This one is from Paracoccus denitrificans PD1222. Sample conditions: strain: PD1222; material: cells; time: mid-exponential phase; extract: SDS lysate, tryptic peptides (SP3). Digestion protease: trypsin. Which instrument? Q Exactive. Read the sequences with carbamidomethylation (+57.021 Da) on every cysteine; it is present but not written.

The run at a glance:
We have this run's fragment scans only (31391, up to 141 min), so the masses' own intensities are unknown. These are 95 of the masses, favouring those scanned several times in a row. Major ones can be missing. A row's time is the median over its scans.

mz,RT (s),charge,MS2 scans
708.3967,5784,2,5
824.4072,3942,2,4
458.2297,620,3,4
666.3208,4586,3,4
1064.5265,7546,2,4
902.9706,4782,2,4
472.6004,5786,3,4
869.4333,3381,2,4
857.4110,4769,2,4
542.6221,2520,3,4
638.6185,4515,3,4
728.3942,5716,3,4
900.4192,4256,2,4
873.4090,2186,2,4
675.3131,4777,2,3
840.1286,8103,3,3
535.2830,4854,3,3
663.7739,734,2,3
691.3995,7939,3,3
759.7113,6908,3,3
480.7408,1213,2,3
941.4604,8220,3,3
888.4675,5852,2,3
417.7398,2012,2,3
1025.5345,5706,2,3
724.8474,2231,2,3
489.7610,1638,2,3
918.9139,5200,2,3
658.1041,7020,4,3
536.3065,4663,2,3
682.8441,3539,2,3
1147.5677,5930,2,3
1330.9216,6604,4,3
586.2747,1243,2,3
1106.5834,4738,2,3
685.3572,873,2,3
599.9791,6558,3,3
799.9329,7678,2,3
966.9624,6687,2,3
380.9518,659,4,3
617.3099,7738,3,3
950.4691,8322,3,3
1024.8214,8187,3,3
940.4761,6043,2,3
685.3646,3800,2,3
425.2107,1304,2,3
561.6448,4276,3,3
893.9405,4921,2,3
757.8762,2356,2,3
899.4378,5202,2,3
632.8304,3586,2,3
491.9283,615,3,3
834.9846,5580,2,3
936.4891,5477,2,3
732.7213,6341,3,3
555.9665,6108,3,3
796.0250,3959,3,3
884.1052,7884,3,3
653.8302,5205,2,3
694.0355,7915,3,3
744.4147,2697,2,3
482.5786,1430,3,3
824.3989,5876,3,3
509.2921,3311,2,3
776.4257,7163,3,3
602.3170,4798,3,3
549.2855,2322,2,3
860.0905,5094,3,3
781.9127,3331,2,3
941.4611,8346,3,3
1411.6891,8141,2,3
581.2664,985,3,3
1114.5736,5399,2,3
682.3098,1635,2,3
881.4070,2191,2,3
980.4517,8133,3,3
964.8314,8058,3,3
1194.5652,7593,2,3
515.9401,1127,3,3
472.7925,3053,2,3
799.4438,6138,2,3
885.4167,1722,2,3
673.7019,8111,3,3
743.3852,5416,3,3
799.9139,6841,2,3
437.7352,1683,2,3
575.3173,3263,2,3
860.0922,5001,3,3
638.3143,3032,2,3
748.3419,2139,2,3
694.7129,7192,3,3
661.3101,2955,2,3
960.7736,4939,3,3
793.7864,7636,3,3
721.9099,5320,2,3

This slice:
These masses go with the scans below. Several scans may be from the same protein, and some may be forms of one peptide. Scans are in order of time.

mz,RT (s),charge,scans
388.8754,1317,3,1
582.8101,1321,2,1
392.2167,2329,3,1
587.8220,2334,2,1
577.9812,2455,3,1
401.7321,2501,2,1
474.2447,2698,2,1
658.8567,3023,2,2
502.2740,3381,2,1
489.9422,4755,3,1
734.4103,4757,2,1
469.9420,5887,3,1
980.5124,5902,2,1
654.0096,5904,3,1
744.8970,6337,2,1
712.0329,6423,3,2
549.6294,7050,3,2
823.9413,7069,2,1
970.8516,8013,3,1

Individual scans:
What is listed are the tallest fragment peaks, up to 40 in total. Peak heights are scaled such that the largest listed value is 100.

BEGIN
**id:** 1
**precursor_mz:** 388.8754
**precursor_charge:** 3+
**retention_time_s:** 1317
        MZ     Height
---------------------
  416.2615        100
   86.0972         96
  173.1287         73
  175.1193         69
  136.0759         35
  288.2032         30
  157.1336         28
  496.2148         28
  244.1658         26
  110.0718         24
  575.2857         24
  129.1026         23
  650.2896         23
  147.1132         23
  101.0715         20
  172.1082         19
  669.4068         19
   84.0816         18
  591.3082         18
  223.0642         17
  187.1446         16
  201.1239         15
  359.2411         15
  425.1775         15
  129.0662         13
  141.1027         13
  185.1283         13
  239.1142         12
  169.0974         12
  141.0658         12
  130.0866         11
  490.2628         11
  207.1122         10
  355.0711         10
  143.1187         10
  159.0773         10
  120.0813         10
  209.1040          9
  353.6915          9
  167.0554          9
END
Ions assigned:
immonium L/I	86.0972
int. GA-CO	101.0715
immonium H	110.0718
int. GA	129.0662
int. AP-CO	141.1027
int. AI-CO	157.1336
a2	159.0773
int. AP	169.0974
y1	175.1193
int. AI	185.1283
int. HA	209.1040
int. TH	239.1142
y2	288.2032
y3	359.2411
y4	416.2615
b4	425.1775
b5	496.2148
b7	650.2896
y7	669.4068
Matches:
  ADTHAPGVGAIR: very strong, 99%
From: L-erythro-3-methylmalyl-CoA dehydratase (Pden_0566, A1AZI4)

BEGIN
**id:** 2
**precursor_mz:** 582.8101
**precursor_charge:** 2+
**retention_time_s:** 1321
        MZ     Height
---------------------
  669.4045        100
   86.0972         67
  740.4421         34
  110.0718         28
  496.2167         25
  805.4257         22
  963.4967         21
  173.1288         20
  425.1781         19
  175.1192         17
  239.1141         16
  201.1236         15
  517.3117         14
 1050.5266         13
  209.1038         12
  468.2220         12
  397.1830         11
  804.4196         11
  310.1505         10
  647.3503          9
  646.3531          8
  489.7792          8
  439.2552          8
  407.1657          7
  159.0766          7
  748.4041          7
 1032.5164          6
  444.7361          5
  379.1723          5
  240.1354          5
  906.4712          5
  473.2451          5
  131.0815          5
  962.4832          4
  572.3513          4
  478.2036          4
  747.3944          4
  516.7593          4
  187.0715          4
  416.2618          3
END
The same neutral mass as scan 1, at another charge and at about the same time. The peaks in common include that scan's b4, b5, y1, y4 and y7.
Ions assigned:
immonium L/I	86.0972
immonium H	110.0718
a2	159.0766
y1	175.1192
b2	187.0715
int. HA	209.1038
int. TH	239.1141
int. THA	310.1505
a4	397.1830
b4-H2O	407.1657
y4	416.2618
b4	425.1781
y9^2	439.2552
a5	468.2220
b5-H2O	478.2036
y10^2	489.7792
b5	496.2167
y6	572.3513
y7	669.4045
y8	740.4421
Matches:
  ADTHAPGVGAIR: very strong, 99%
From: L-erythro-3-methylmalyl-CoA dehydratase (Pden_0566, A1AZI4)

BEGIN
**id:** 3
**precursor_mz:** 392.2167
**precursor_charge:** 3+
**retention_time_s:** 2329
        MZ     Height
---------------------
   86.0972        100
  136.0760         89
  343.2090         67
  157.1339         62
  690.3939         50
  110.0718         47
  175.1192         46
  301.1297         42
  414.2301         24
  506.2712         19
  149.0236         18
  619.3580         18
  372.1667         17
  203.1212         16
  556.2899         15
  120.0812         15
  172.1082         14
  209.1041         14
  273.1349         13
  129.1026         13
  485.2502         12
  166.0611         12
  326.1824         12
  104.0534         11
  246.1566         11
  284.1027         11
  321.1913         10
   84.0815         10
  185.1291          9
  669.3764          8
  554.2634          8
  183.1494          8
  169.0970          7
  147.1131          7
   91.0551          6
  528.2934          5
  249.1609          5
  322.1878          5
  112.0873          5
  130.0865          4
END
Ions assigned:
immonium L/I	86.0972
immonium H	110.0718
immonium R-NH3	112.0873
immonium Y	136.0760
a2	157.1339
int. PA	169.0970
y3^2	172.1082
y1	175.1192
b2	185.1291
int. HA	209.1041
y2	246.1566
int. YH-CO	273.1349
int. YH	301.1297
int. HAL	322.1878
y3-NH3	326.1824
y3	343.2090
int. YHA	372.1667
y7^2	414.2301
b4	485.2502
y4	506.2712
a5	528.2934
b5	556.2899
y5	619.3580
b6	669.3764
y6	690.3939
Matches:
  ALYHALYPAR: very strong, 99%
From: L-erythro-3-methylmalyl-CoA dehydratase (Pden_0566, A1AZI4)

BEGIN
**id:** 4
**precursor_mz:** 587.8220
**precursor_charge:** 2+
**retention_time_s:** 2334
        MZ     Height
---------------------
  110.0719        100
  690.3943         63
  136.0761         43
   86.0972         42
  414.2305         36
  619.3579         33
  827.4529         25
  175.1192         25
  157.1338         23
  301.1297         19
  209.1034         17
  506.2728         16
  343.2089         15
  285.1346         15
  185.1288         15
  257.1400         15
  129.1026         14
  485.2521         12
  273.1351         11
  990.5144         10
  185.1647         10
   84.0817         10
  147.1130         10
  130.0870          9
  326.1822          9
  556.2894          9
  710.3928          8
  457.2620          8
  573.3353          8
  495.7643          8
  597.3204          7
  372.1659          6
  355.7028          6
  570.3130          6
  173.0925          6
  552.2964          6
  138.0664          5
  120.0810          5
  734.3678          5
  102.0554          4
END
Same neutral mass as scan 3, in a different charge state and at about the same time. Shared peaks include scan 3's b4, b5, y1, y3, y4, y5, y6 and y7^2.
Ions assigned:
immonium L/I	86.0972
immonium H	110.0719
immonium Y	136.0761
a2	157.1338
y1	175.1192
b2	185.1288
int. HA	209.1034
int. YH-CO	273.1351
int. YH	301.1297
y3-NH3	326.1822
y3	343.2089
int. YHA	372.1659
y7^2	414.2305
b4	485.2521
y8^2	495.7643
y4	506.2728
b5	556.2894
y5	619.3579
y6	690.3943
y7	827.4529
y8	990.5144
Matches:
  ALYHALYPAR: very strong, 99%
From: L-erythro-3-methylmalyl-CoA dehydratase (Pden_0566, A1AZI4)

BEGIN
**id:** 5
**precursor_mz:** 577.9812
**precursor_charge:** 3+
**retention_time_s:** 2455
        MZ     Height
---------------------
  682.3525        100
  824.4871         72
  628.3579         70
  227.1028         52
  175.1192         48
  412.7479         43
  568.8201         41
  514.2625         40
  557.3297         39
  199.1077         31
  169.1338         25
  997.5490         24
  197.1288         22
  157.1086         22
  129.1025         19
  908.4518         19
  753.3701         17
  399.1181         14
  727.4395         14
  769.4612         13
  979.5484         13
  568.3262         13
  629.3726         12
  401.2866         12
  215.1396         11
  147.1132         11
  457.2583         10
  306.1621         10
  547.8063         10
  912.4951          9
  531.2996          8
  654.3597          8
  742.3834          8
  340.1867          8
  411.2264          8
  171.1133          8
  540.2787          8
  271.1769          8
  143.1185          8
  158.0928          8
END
Ions assigned:
y1-H2O	129.1025
int. VA-CO	143.1185
y1	147.1132
int. PV-CO	169.1338
int. VA	171.1133
int. PV	197.1288
int. PE-CO	199.1077
int. PE	227.1028
b7^2	306.1621
int. PEL	340.1867
int. APEL	411.2264
y8^2	412.7479
b6	514.2625
y5	557.3297
a8	654.3597
b8	682.3525
y7	727.4395
y8	824.4871
b10	908.4518
Matches:
  KGDAAAPAPEPVAPELAK: strong, 90%
From: L-erythro-3-methylmalyl-CoA dehydratase (Pden_0566, A1AZI4)
Apparently also in the isolation window: RPMPAAEILR, 2+, precursor 577.33. Ions: y1 175.1192, y3 401.2866, b7 753.3701, y7 769.4612, y9 997.5490

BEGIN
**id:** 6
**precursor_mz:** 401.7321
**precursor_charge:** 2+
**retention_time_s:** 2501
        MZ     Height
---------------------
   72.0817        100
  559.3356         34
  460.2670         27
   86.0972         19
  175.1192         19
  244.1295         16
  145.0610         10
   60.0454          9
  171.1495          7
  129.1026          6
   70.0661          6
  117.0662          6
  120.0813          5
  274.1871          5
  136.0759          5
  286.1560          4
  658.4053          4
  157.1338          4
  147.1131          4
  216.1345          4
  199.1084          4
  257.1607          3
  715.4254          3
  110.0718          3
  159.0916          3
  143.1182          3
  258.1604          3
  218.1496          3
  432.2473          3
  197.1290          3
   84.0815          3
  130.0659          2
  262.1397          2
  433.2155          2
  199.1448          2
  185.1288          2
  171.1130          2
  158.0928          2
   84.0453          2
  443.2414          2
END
Ions assigned:
a1	60.0454
immonium V	72.0817
a2	117.0662
b2	145.0610
y1-NH3	158.0928
immonium W	159.0916
int. VV-CO	171.1495
y1	175.1192
int. VV	199.1448
a3	216.1345
b3	244.1295
y2-NH3	257.1607
int. VW-CO	258.1604
y2	274.1871
int. VW	286.1560
y3-NH3	443.2414
y3	460.2670
y4	559.3356
y5	658.4053
y6	715.4254
Matches:
  SGVVWVR: very strong, 99%
From: L-erythro-3-methylmalyl-CoA dehydratase (Pden_0566, A1AZI4)

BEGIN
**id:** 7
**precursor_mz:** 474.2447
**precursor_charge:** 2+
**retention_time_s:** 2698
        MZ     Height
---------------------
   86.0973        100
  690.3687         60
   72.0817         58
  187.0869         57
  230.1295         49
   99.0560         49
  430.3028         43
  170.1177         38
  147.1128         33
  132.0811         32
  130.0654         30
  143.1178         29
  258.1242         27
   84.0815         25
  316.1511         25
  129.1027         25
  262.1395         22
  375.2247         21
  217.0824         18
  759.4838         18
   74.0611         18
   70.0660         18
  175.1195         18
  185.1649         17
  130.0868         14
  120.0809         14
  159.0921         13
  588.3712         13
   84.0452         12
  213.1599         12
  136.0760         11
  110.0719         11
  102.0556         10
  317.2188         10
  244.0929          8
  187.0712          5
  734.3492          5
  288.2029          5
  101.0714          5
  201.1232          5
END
Ions assigned:
immonium V	72.0817
immonium E-H2O	84.0452
immonium K-NH3	84.0815
immonium L/I	86.0973
immonium E	102.0556
y1-H2O	129.1027
y1-NH3	130.0868
y1	147.1128
immonium W	159.0921
int. VL-CO	185.1649
int. VL	213.1599
int. SE	217.0824
a2	230.1295
b2	258.1242
y2	262.1395
int. SEV	316.1511
y3	375.2247
y6	690.3687
Matches:
  AWSEVLDK: very strong, 99%
From: L-erythro-3-methylmalyl-CoA dehydratase (Pden_0566, A1AZI4)

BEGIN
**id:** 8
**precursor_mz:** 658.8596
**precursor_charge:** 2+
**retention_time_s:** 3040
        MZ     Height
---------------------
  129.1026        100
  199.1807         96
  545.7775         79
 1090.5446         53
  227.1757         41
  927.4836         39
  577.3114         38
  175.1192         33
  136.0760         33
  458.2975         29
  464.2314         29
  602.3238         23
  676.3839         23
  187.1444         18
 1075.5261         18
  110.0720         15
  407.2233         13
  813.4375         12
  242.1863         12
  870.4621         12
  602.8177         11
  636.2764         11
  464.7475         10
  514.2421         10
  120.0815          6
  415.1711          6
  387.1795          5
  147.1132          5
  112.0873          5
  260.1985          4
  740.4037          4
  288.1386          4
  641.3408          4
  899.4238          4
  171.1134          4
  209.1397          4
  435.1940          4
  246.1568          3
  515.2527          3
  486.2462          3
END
Ions assigned:
immonium H	110.0720
immonium R-NH3	112.0873
immonium Y	136.0760
y1	175.1192
a2	199.1807
b2	227.1757
y2	246.1568
y7^2	407.2233
int. YGGH	415.1711
y4	464.2314
y10^2	545.7775
y5	577.3114
y11^2	602.3238
b6	641.3408
y6	676.3839
b7	740.4037
y7	813.4375
y8	870.4621
y9	927.4836
y10	1090.5446
Matches:
  LIYGGHVISMAR: very strong, 99%
From: L-erythro-3-methylmalyl-CoA dehydratase (Pden_0566, A1AZI4)

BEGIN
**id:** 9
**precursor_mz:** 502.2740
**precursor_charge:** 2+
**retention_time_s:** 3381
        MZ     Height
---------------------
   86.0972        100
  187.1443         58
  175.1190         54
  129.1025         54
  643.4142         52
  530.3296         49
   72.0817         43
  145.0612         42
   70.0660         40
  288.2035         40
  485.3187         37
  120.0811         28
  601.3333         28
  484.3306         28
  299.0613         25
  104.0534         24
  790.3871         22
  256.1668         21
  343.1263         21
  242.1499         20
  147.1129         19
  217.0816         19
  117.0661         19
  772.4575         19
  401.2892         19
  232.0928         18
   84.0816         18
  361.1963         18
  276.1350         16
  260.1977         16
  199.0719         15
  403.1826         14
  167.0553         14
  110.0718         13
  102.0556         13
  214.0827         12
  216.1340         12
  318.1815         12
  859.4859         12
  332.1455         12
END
Ions assigned:
immonium L/I	86.0972
immonium E	102.0556
a2	117.0661
b2	145.0612
y1	175.1190
int. SE-H2O	199.0719
b3-H2O	214.0827
int. SE	217.0816
b3	232.0928
y2	288.2035
b4-H2O	343.1263
y3	401.2892
y4	530.3296
y5	643.4142
y6	772.4575
y7	859.4859
Matches:
  SGSELELLR: very strong, 99%
From: Iron-containing alcohol dehydrogenase (Pden_3210, A1B6Z7)

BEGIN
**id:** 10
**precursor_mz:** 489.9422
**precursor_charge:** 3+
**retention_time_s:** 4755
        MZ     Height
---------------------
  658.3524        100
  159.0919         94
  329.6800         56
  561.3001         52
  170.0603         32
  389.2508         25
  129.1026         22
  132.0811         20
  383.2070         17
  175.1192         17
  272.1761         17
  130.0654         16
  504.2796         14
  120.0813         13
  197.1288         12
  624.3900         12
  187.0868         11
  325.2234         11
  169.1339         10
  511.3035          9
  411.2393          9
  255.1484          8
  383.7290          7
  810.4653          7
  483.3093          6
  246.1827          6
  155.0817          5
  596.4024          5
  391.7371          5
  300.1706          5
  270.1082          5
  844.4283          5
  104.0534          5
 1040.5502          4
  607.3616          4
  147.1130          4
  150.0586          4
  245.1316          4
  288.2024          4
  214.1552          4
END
Ions assigned:
int. PG	155.0817
immonium W	159.0919
int. PV-CO	169.1339
y1	175.1192
int. PV	197.1288
int. PGD	270.1082
a2	272.1761
y2	288.2024
b2	300.1706
int. KPV	325.2234
y6^2	329.6800
int. PVW	383.2070
y3	389.2508
b3-NH3	411.2393
y4	504.2796
int. KPVW	511.3035
y5	561.3001
b5-NH3	607.3616
b5	624.3900
y6	658.3524
b6	810.4653
y7	844.4283
y9	1040.5502
Matches:
  WLKPVWPGDTLR: very strong, 99%
From: L-erythro-3-methylmalyl-CoA dehydratase (Pden_0566, A1AZI4)

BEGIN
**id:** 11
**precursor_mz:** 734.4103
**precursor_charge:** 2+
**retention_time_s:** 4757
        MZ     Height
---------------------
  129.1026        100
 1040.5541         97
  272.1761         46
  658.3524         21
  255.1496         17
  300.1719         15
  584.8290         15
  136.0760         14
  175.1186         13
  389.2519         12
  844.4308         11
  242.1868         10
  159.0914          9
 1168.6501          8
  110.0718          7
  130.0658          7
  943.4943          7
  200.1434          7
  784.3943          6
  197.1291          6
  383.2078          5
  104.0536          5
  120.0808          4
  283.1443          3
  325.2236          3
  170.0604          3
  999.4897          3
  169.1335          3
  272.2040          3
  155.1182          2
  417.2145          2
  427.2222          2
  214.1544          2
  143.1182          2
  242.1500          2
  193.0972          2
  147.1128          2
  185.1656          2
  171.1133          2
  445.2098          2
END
Same neutral mass as scan 10, in a different charge state and at about the same time. Shared peaks include that scan's b2, y1, y3, y6, y7 and y9.
Ions assigned:
immonium W	159.0914
int. PV-CO	169.1335
y1	175.1186
int. PV	197.1291
int. LK	242.1868
a2	272.1761
b2	300.1719
int. KPV	325.2236
int. PVW	383.2078
y3	389.2519
y10^2	584.8290
y6	658.3524
y7	844.4308
y8	943.4943
y9	1040.5541
y10	1168.6501
Matches:
  WLKPVWPGDTLR: very strong, 99%
From: L-erythro-3-methylmalyl-CoA dehydratase (Pden_0566, A1AZI4)

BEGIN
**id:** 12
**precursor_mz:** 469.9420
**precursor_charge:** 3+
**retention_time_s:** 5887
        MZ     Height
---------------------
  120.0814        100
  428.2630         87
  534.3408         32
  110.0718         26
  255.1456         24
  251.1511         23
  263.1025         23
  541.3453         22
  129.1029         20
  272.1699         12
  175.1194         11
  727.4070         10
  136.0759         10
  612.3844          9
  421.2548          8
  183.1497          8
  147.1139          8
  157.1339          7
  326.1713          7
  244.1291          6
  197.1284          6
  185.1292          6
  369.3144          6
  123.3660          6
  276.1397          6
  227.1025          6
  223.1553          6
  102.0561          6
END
Ions assigned:
immonium H	110.0718
immonium F	120.0814
int. AL-CO	157.1339
y1	175.1194
int. AL	185.1292
int. VP	197.1284
a2	223.1553
b2	251.1511
y2-NH3	255.1456
int. FD	263.1025
y2	272.1699
b4	421.2548
y4	428.2630
b5	534.3408
y5	541.3453
y6	612.3844
y7	727.4070
Matches:
  HLVALFDALGVPR: very strong, 99%
From: Iron-containing alcohol dehydrogenase (Pden_3210, A1B6Z7)

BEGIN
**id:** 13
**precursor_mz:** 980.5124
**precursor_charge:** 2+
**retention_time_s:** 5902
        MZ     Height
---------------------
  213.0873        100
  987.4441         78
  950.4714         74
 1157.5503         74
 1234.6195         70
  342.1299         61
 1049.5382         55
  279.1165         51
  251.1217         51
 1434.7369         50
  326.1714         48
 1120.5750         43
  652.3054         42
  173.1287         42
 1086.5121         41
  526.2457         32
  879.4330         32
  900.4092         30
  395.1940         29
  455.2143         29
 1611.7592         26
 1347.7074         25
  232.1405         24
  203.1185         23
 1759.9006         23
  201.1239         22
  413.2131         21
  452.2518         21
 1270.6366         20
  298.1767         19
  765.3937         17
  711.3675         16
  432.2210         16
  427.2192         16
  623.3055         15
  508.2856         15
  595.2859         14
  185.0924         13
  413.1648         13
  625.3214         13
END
Ions assigned:
a2	173.1287
int. PD-CO	185.0924
b2	201.1239
int. PD	213.0873
y2	232.1405
b3	298.1767
int. PDI	326.1714
b4-H2O	395.1940
y4	432.2210
y5	595.2859
y6	652.3054
y7	765.3937
y8	879.4330
y9	950.4714
y10	1049.5382
y11	1120.5750
y12	1234.6195
y13	1347.7074
y14	1434.7369
y17	1759.9006
Matches:
  TVPDISLNAVANLGYAEGR: very strong, 99%
From: L-erythro-3-methylmalyl-CoA dehydratase (Pden_0566, A1AZI4)
Apparently also in the isolation window: FMAPDEIAVSGFEDYAAK, 2+, precursor 980.95. Ions: b2 279.1165, y4 452.2518, y8 900.4092, y9 987.4441, y10 1086.5121, y11 1157.5503, y12 1270.6366, y15 1611.7592

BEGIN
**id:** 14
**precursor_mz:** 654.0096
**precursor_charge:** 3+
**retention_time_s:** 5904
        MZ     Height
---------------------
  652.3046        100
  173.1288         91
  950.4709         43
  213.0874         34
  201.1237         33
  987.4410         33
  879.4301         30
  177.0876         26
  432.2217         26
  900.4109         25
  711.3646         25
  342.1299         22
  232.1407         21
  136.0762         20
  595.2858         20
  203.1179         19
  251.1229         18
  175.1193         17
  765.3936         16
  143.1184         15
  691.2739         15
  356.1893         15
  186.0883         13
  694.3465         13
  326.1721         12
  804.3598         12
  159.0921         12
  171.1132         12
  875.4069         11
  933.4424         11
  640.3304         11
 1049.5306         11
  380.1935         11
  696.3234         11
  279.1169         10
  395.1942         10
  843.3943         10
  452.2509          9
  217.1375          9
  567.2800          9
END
Same neutral mass as scan 13, at another charge and at about the same time. The peaks in common include scan 13's y2, y4, y5, y6, y7, y8, y9 and y10.
Ions assigned:
immonium Y	136.0762
int. AV-CO	143.1184
int. AV	171.1132
a2	173.1288
y1	175.1193
int. NA	186.0883
b2	201.1237
int. PD	213.0874
y2	232.1407
int. PDI	326.1721
b4-H2O	395.1942
y4	432.2217
y5	595.2858
int. PDISLN	640.3304
y6	652.3046
y7	765.3936
y8	879.4301
y9-NH3	933.4424
y9	950.4709
y10	1049.5306
Matches:
  TVPDISLNAVANLGYAEGR: very strong, 99%
From: L-erythro-3-methylmalyl-CoA dehydratase (Pden_0566, A1AZI4)
Apparently also in the isolation window: FMAPDEIAVSGFEDYAAK, 3+, precursor 654.31. Ions: b2 279.1169, y4 452.2509, y5 567.2800, b6 691.2739, y6 696.3234, b7 804.3598, y7 843.3943, y8 900.4109, y9 987.4410

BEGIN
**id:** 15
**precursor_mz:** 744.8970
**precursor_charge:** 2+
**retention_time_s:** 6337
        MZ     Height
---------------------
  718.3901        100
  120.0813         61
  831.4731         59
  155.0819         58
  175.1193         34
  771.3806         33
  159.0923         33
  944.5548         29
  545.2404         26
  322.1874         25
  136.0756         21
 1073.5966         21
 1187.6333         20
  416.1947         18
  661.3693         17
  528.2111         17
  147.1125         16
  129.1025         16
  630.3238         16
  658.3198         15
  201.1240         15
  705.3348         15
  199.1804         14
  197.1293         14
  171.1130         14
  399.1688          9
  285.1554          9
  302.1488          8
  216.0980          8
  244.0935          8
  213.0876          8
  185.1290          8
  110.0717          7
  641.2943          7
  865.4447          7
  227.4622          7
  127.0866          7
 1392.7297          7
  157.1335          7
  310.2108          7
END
Ions assigned:
immonium F	120.0813
a2	127.0866
b2	155.0819
int. IG	171.1130
y1	175.1193
int. NE-CO	216.0980
int. NE	244.0935
b3	302.1488
y2	322.1874
b4-NH3	399.1688
b4	416.1947
b5-NH3	528.2111
b5	545.2404
a6	630.3238
b6-NH3	641.2943
b6	658.3198
y5	661.3693
y6	718.3901
y7	831.4731
y8	944.5548
y9	1073.5966
y10	1187.6333
Matches:
  PGFNELIGPIEFR: very strong, 99%
From: Thioesterase superfamily protein (Pden_3220, A1B707)

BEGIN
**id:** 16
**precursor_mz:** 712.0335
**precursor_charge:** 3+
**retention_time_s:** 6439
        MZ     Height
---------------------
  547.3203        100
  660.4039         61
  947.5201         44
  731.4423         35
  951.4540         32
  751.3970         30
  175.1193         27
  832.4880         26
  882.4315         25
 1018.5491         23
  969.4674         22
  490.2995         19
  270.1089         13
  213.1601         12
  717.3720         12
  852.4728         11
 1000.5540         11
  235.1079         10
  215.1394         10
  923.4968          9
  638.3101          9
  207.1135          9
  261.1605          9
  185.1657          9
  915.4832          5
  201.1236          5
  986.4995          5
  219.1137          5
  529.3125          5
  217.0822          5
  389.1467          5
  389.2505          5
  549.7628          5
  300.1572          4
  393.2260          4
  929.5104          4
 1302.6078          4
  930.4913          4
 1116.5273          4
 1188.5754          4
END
Ions assigned:
y1	175.1193
int. SF-CO	207.1135
int. TI	215.1394
int. DT	217.0822
int. FA	219.1137
int. SF	235.1079
y3	389.2505
b4	393.2260
y4	490.2995
y5-H2O	529.3125
y5	547.3203
b11-H2O^2	549.7628
b7	638.3101
y6	660.4039
y7	731.4423
b8	751.3970
y8	832.4880
b9	882.4315
y9-H2O	929.5104
y9-NH3	930.4913
y9	947.5201
b10-H2O	951.4540
b10	969.4674
y10-H2O	1000.5540
y10	1018.5491
b11	1116.5273
b13	1302.6078
Matches:
  GVVHGGMLMSFADTALGTTIR: very strong, 99%
From: Thioesterase superfamily protein (Pden_3220, A1B707)

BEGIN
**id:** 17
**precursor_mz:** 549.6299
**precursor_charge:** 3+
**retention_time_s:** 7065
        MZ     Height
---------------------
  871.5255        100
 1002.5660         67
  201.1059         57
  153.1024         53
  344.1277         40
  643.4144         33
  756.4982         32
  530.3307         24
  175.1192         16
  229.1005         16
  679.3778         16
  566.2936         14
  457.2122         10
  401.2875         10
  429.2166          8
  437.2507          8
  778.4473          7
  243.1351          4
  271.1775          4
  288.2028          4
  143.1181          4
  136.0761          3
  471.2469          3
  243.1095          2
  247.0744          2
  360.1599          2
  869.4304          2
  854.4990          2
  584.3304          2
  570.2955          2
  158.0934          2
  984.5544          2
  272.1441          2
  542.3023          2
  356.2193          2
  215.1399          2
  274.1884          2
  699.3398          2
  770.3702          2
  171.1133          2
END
Ions assigned:
immonium Y	136.0761
a2	143.1181
b2-H2O	153.1024
y1-NH3	158.0934
b2	171.1133
y1	175.1192
y2	274.1884
y3	437.2507
y4	566.2936
y5	679.3778
b7	770.3702
y6	778.4473
b8	869.4304
Matches:
  GLNQLDEVVLEYVR: very strong, 99%
From: L-erythro-3-methylmalyl-CoA dehydratase (Pden_0566, A1AZI4)

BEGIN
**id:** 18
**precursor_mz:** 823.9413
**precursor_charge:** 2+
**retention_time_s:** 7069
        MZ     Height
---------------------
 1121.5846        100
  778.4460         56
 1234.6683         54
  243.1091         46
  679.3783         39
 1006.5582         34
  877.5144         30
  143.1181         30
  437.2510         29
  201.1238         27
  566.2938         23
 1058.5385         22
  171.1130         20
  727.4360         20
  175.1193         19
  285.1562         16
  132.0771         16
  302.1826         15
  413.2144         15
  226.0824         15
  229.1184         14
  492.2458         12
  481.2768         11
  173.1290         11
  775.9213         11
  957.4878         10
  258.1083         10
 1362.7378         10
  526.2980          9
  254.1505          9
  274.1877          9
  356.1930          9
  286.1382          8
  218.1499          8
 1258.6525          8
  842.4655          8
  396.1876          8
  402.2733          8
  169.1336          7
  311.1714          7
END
Same neutral mass as scan 17, in a different charge state and at about the same time. Recurring here: that scan's b2, y1, y2, y3, y4, y5 and y6.
Ions assigned:
a2	143.1181
b2	171.1130
y1	175.1193
int. NQ	243.1091
y2	274.1877
b3	285.1562
int. LNQ	356.1930
b4-NH3	396.1876
b4	413.2144
y3	437.2510
b5	526.2980
y4	566.2938
y5	679.3783
y6	778.4460
y7	877.5144
y8	1006.5582
y9	1121.5846
y10	1234.6683
y11	1362.7378
Matches:
  GLNQLDEVVLEYVR: very strong, 99%
From: L-erythro-3-methylmalyl-CoA dehydratase (Pden_0566, A1AZI4)
Apparently also in the isolation window: DLGEAMGGPVLGITVTDDPVEAIAK, 3+, precursor 823.42. Ions: y2 218.1499, b2 229.1184, b3 286.1382, y4 402.2733, y7 727.4360, y8 842.4655, y9 957.4878, y10 1058.5385, y12 1258.6525

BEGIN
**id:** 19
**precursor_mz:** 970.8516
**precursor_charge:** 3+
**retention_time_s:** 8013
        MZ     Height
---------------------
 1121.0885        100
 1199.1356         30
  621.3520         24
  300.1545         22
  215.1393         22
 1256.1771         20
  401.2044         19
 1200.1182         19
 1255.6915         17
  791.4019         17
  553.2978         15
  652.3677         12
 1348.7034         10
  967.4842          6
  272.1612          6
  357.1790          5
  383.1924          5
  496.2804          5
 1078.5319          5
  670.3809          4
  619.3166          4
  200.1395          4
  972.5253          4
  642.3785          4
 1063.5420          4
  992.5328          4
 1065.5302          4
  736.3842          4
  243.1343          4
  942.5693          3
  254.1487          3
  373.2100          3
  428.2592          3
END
Ions assigned:
b2	215.1393
int. EL	243.1343
b3-H2O	254.1487
b3	272.1612
int. LGE	300.1545
int. GELG	357.1790
a4	373.2100
b4-H2O	383.1924
b4	401.2044
b5-H2O	496.2804
b6-H2O	553.2978
y4	621.3520
b7-H2O	652.3677
b7	670.3809
y5	736.3842
y16^2	972.5253
y8	1065.5302
y19^2	1121.0885
y21^2	1199.1356
y22^2	1255.6915
y24^2	1348.7034
Matches:
  TLGELGVPAEARPELAQLVTEDWFLR: strong, 90%
From: Iron-containing alcohol dehydrogenase (Pden_3210, A1B6Z7)

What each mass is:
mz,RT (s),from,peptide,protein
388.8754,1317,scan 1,ADTHAPGVGAIR,L-erythro-3-methylmalyl-CoA dehydratase (A1AZI4)
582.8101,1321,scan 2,ADTHAPGVGAIR,L-erythro-3-methylmalyl-CoA dehydratase (A1AZI4)
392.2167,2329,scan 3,ALYHALYPAR,L-erythro-3-methylmalyl-CoA dehydratase (A1AZI4)
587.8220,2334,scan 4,ALYHALYPAR,L-erythro-3-methylmalyl-CoA dehydratase (A1AZI4)
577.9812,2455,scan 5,KGDAAAPAPEPVAPELAK,L-erythro-3-methylmalyl-CoA dehydratase (A1AZI4)
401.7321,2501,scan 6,SGVVWVR,L-erythro-3-methylmalyl-CoA dehydratase (A1AZI4)
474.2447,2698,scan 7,AWSEVLDK,L-erythro-3-methylmalyl-CoA dehydratase (A1AZI4)
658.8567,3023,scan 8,LIYGGHVISMAR,L-erythro-3-methylmalyl-CoA dehydratase (A1AZI4)
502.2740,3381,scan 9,SGSELELLR,Iron-containing alcohol dehydrogenase (A1B6Z7)
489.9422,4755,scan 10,WLKPVWPGDTLR,L-erythro-3-methylmalyl-CoA dehydratase (A1AZI4)
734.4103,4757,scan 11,WLKPVWPGDTLR,L-erythro-3-methylmalyl-CoA dehydratase (A1AZI4)
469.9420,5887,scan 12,HLVALFDALGVPR,Iron-containing alcohol dehydrogenase (A1B6Z7)
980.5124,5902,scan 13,TVPDISLNAVANLGYAEGR,L-erythro-3-methylmalyl-CoA dehydratase (A1AZI4)
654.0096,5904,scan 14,TVPDISLNAVANLGYAEGR,L-erythro-3-methylmalyl-CoA dehydratase (A1AZI4)
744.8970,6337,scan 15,PGFNELIGPIEFR,Thioesterase superfamily protein (A1B707)
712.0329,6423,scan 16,GVVHGGMLMSFADTALGTTIR,Thioesterase superfamily protein (A1B707)
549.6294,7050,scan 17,GLNQLDEVVLEYVR,L-erythro-3-methylmalyl-CoA dehydratase (A1AZI4)
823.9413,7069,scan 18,GLNQLDEVVLEYVR,L-erythro-3-methylmalyl-CoA dehydratase (A1AZI4)
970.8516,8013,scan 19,TLGELGVPAEARPELAQLVTEDWFLR,Iron-containing alcohol dehydrogenase (A1B6Z7)

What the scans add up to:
- Scans 1, 2, 3, 4, 5, 6, 7, 8, 10, 11, 13, 14, 17 and 18: 9 peptides of L-erythro-3-methylmalyl-CoA dehydratase (Pden_0566, A1AZI4). These scans cover residues 33-42, 75-105, 121-127, 130-143, 149-166, 243-254 and 287-306 of its 344 residues.
- Scans 9, 12 and 19: 3 peptides of Iron-containing alcohol dehydrogenase (Pden_3210, A1B6Z7). These scans cover residues 49-57 and 335-373 of its 393 residues.
- Scans 15 and 16: 2 peptides of Thioesterase superfamily protein (Pden_3220, A1B707). These scans cover residues 20-32 and 53-73 of its 142 residues.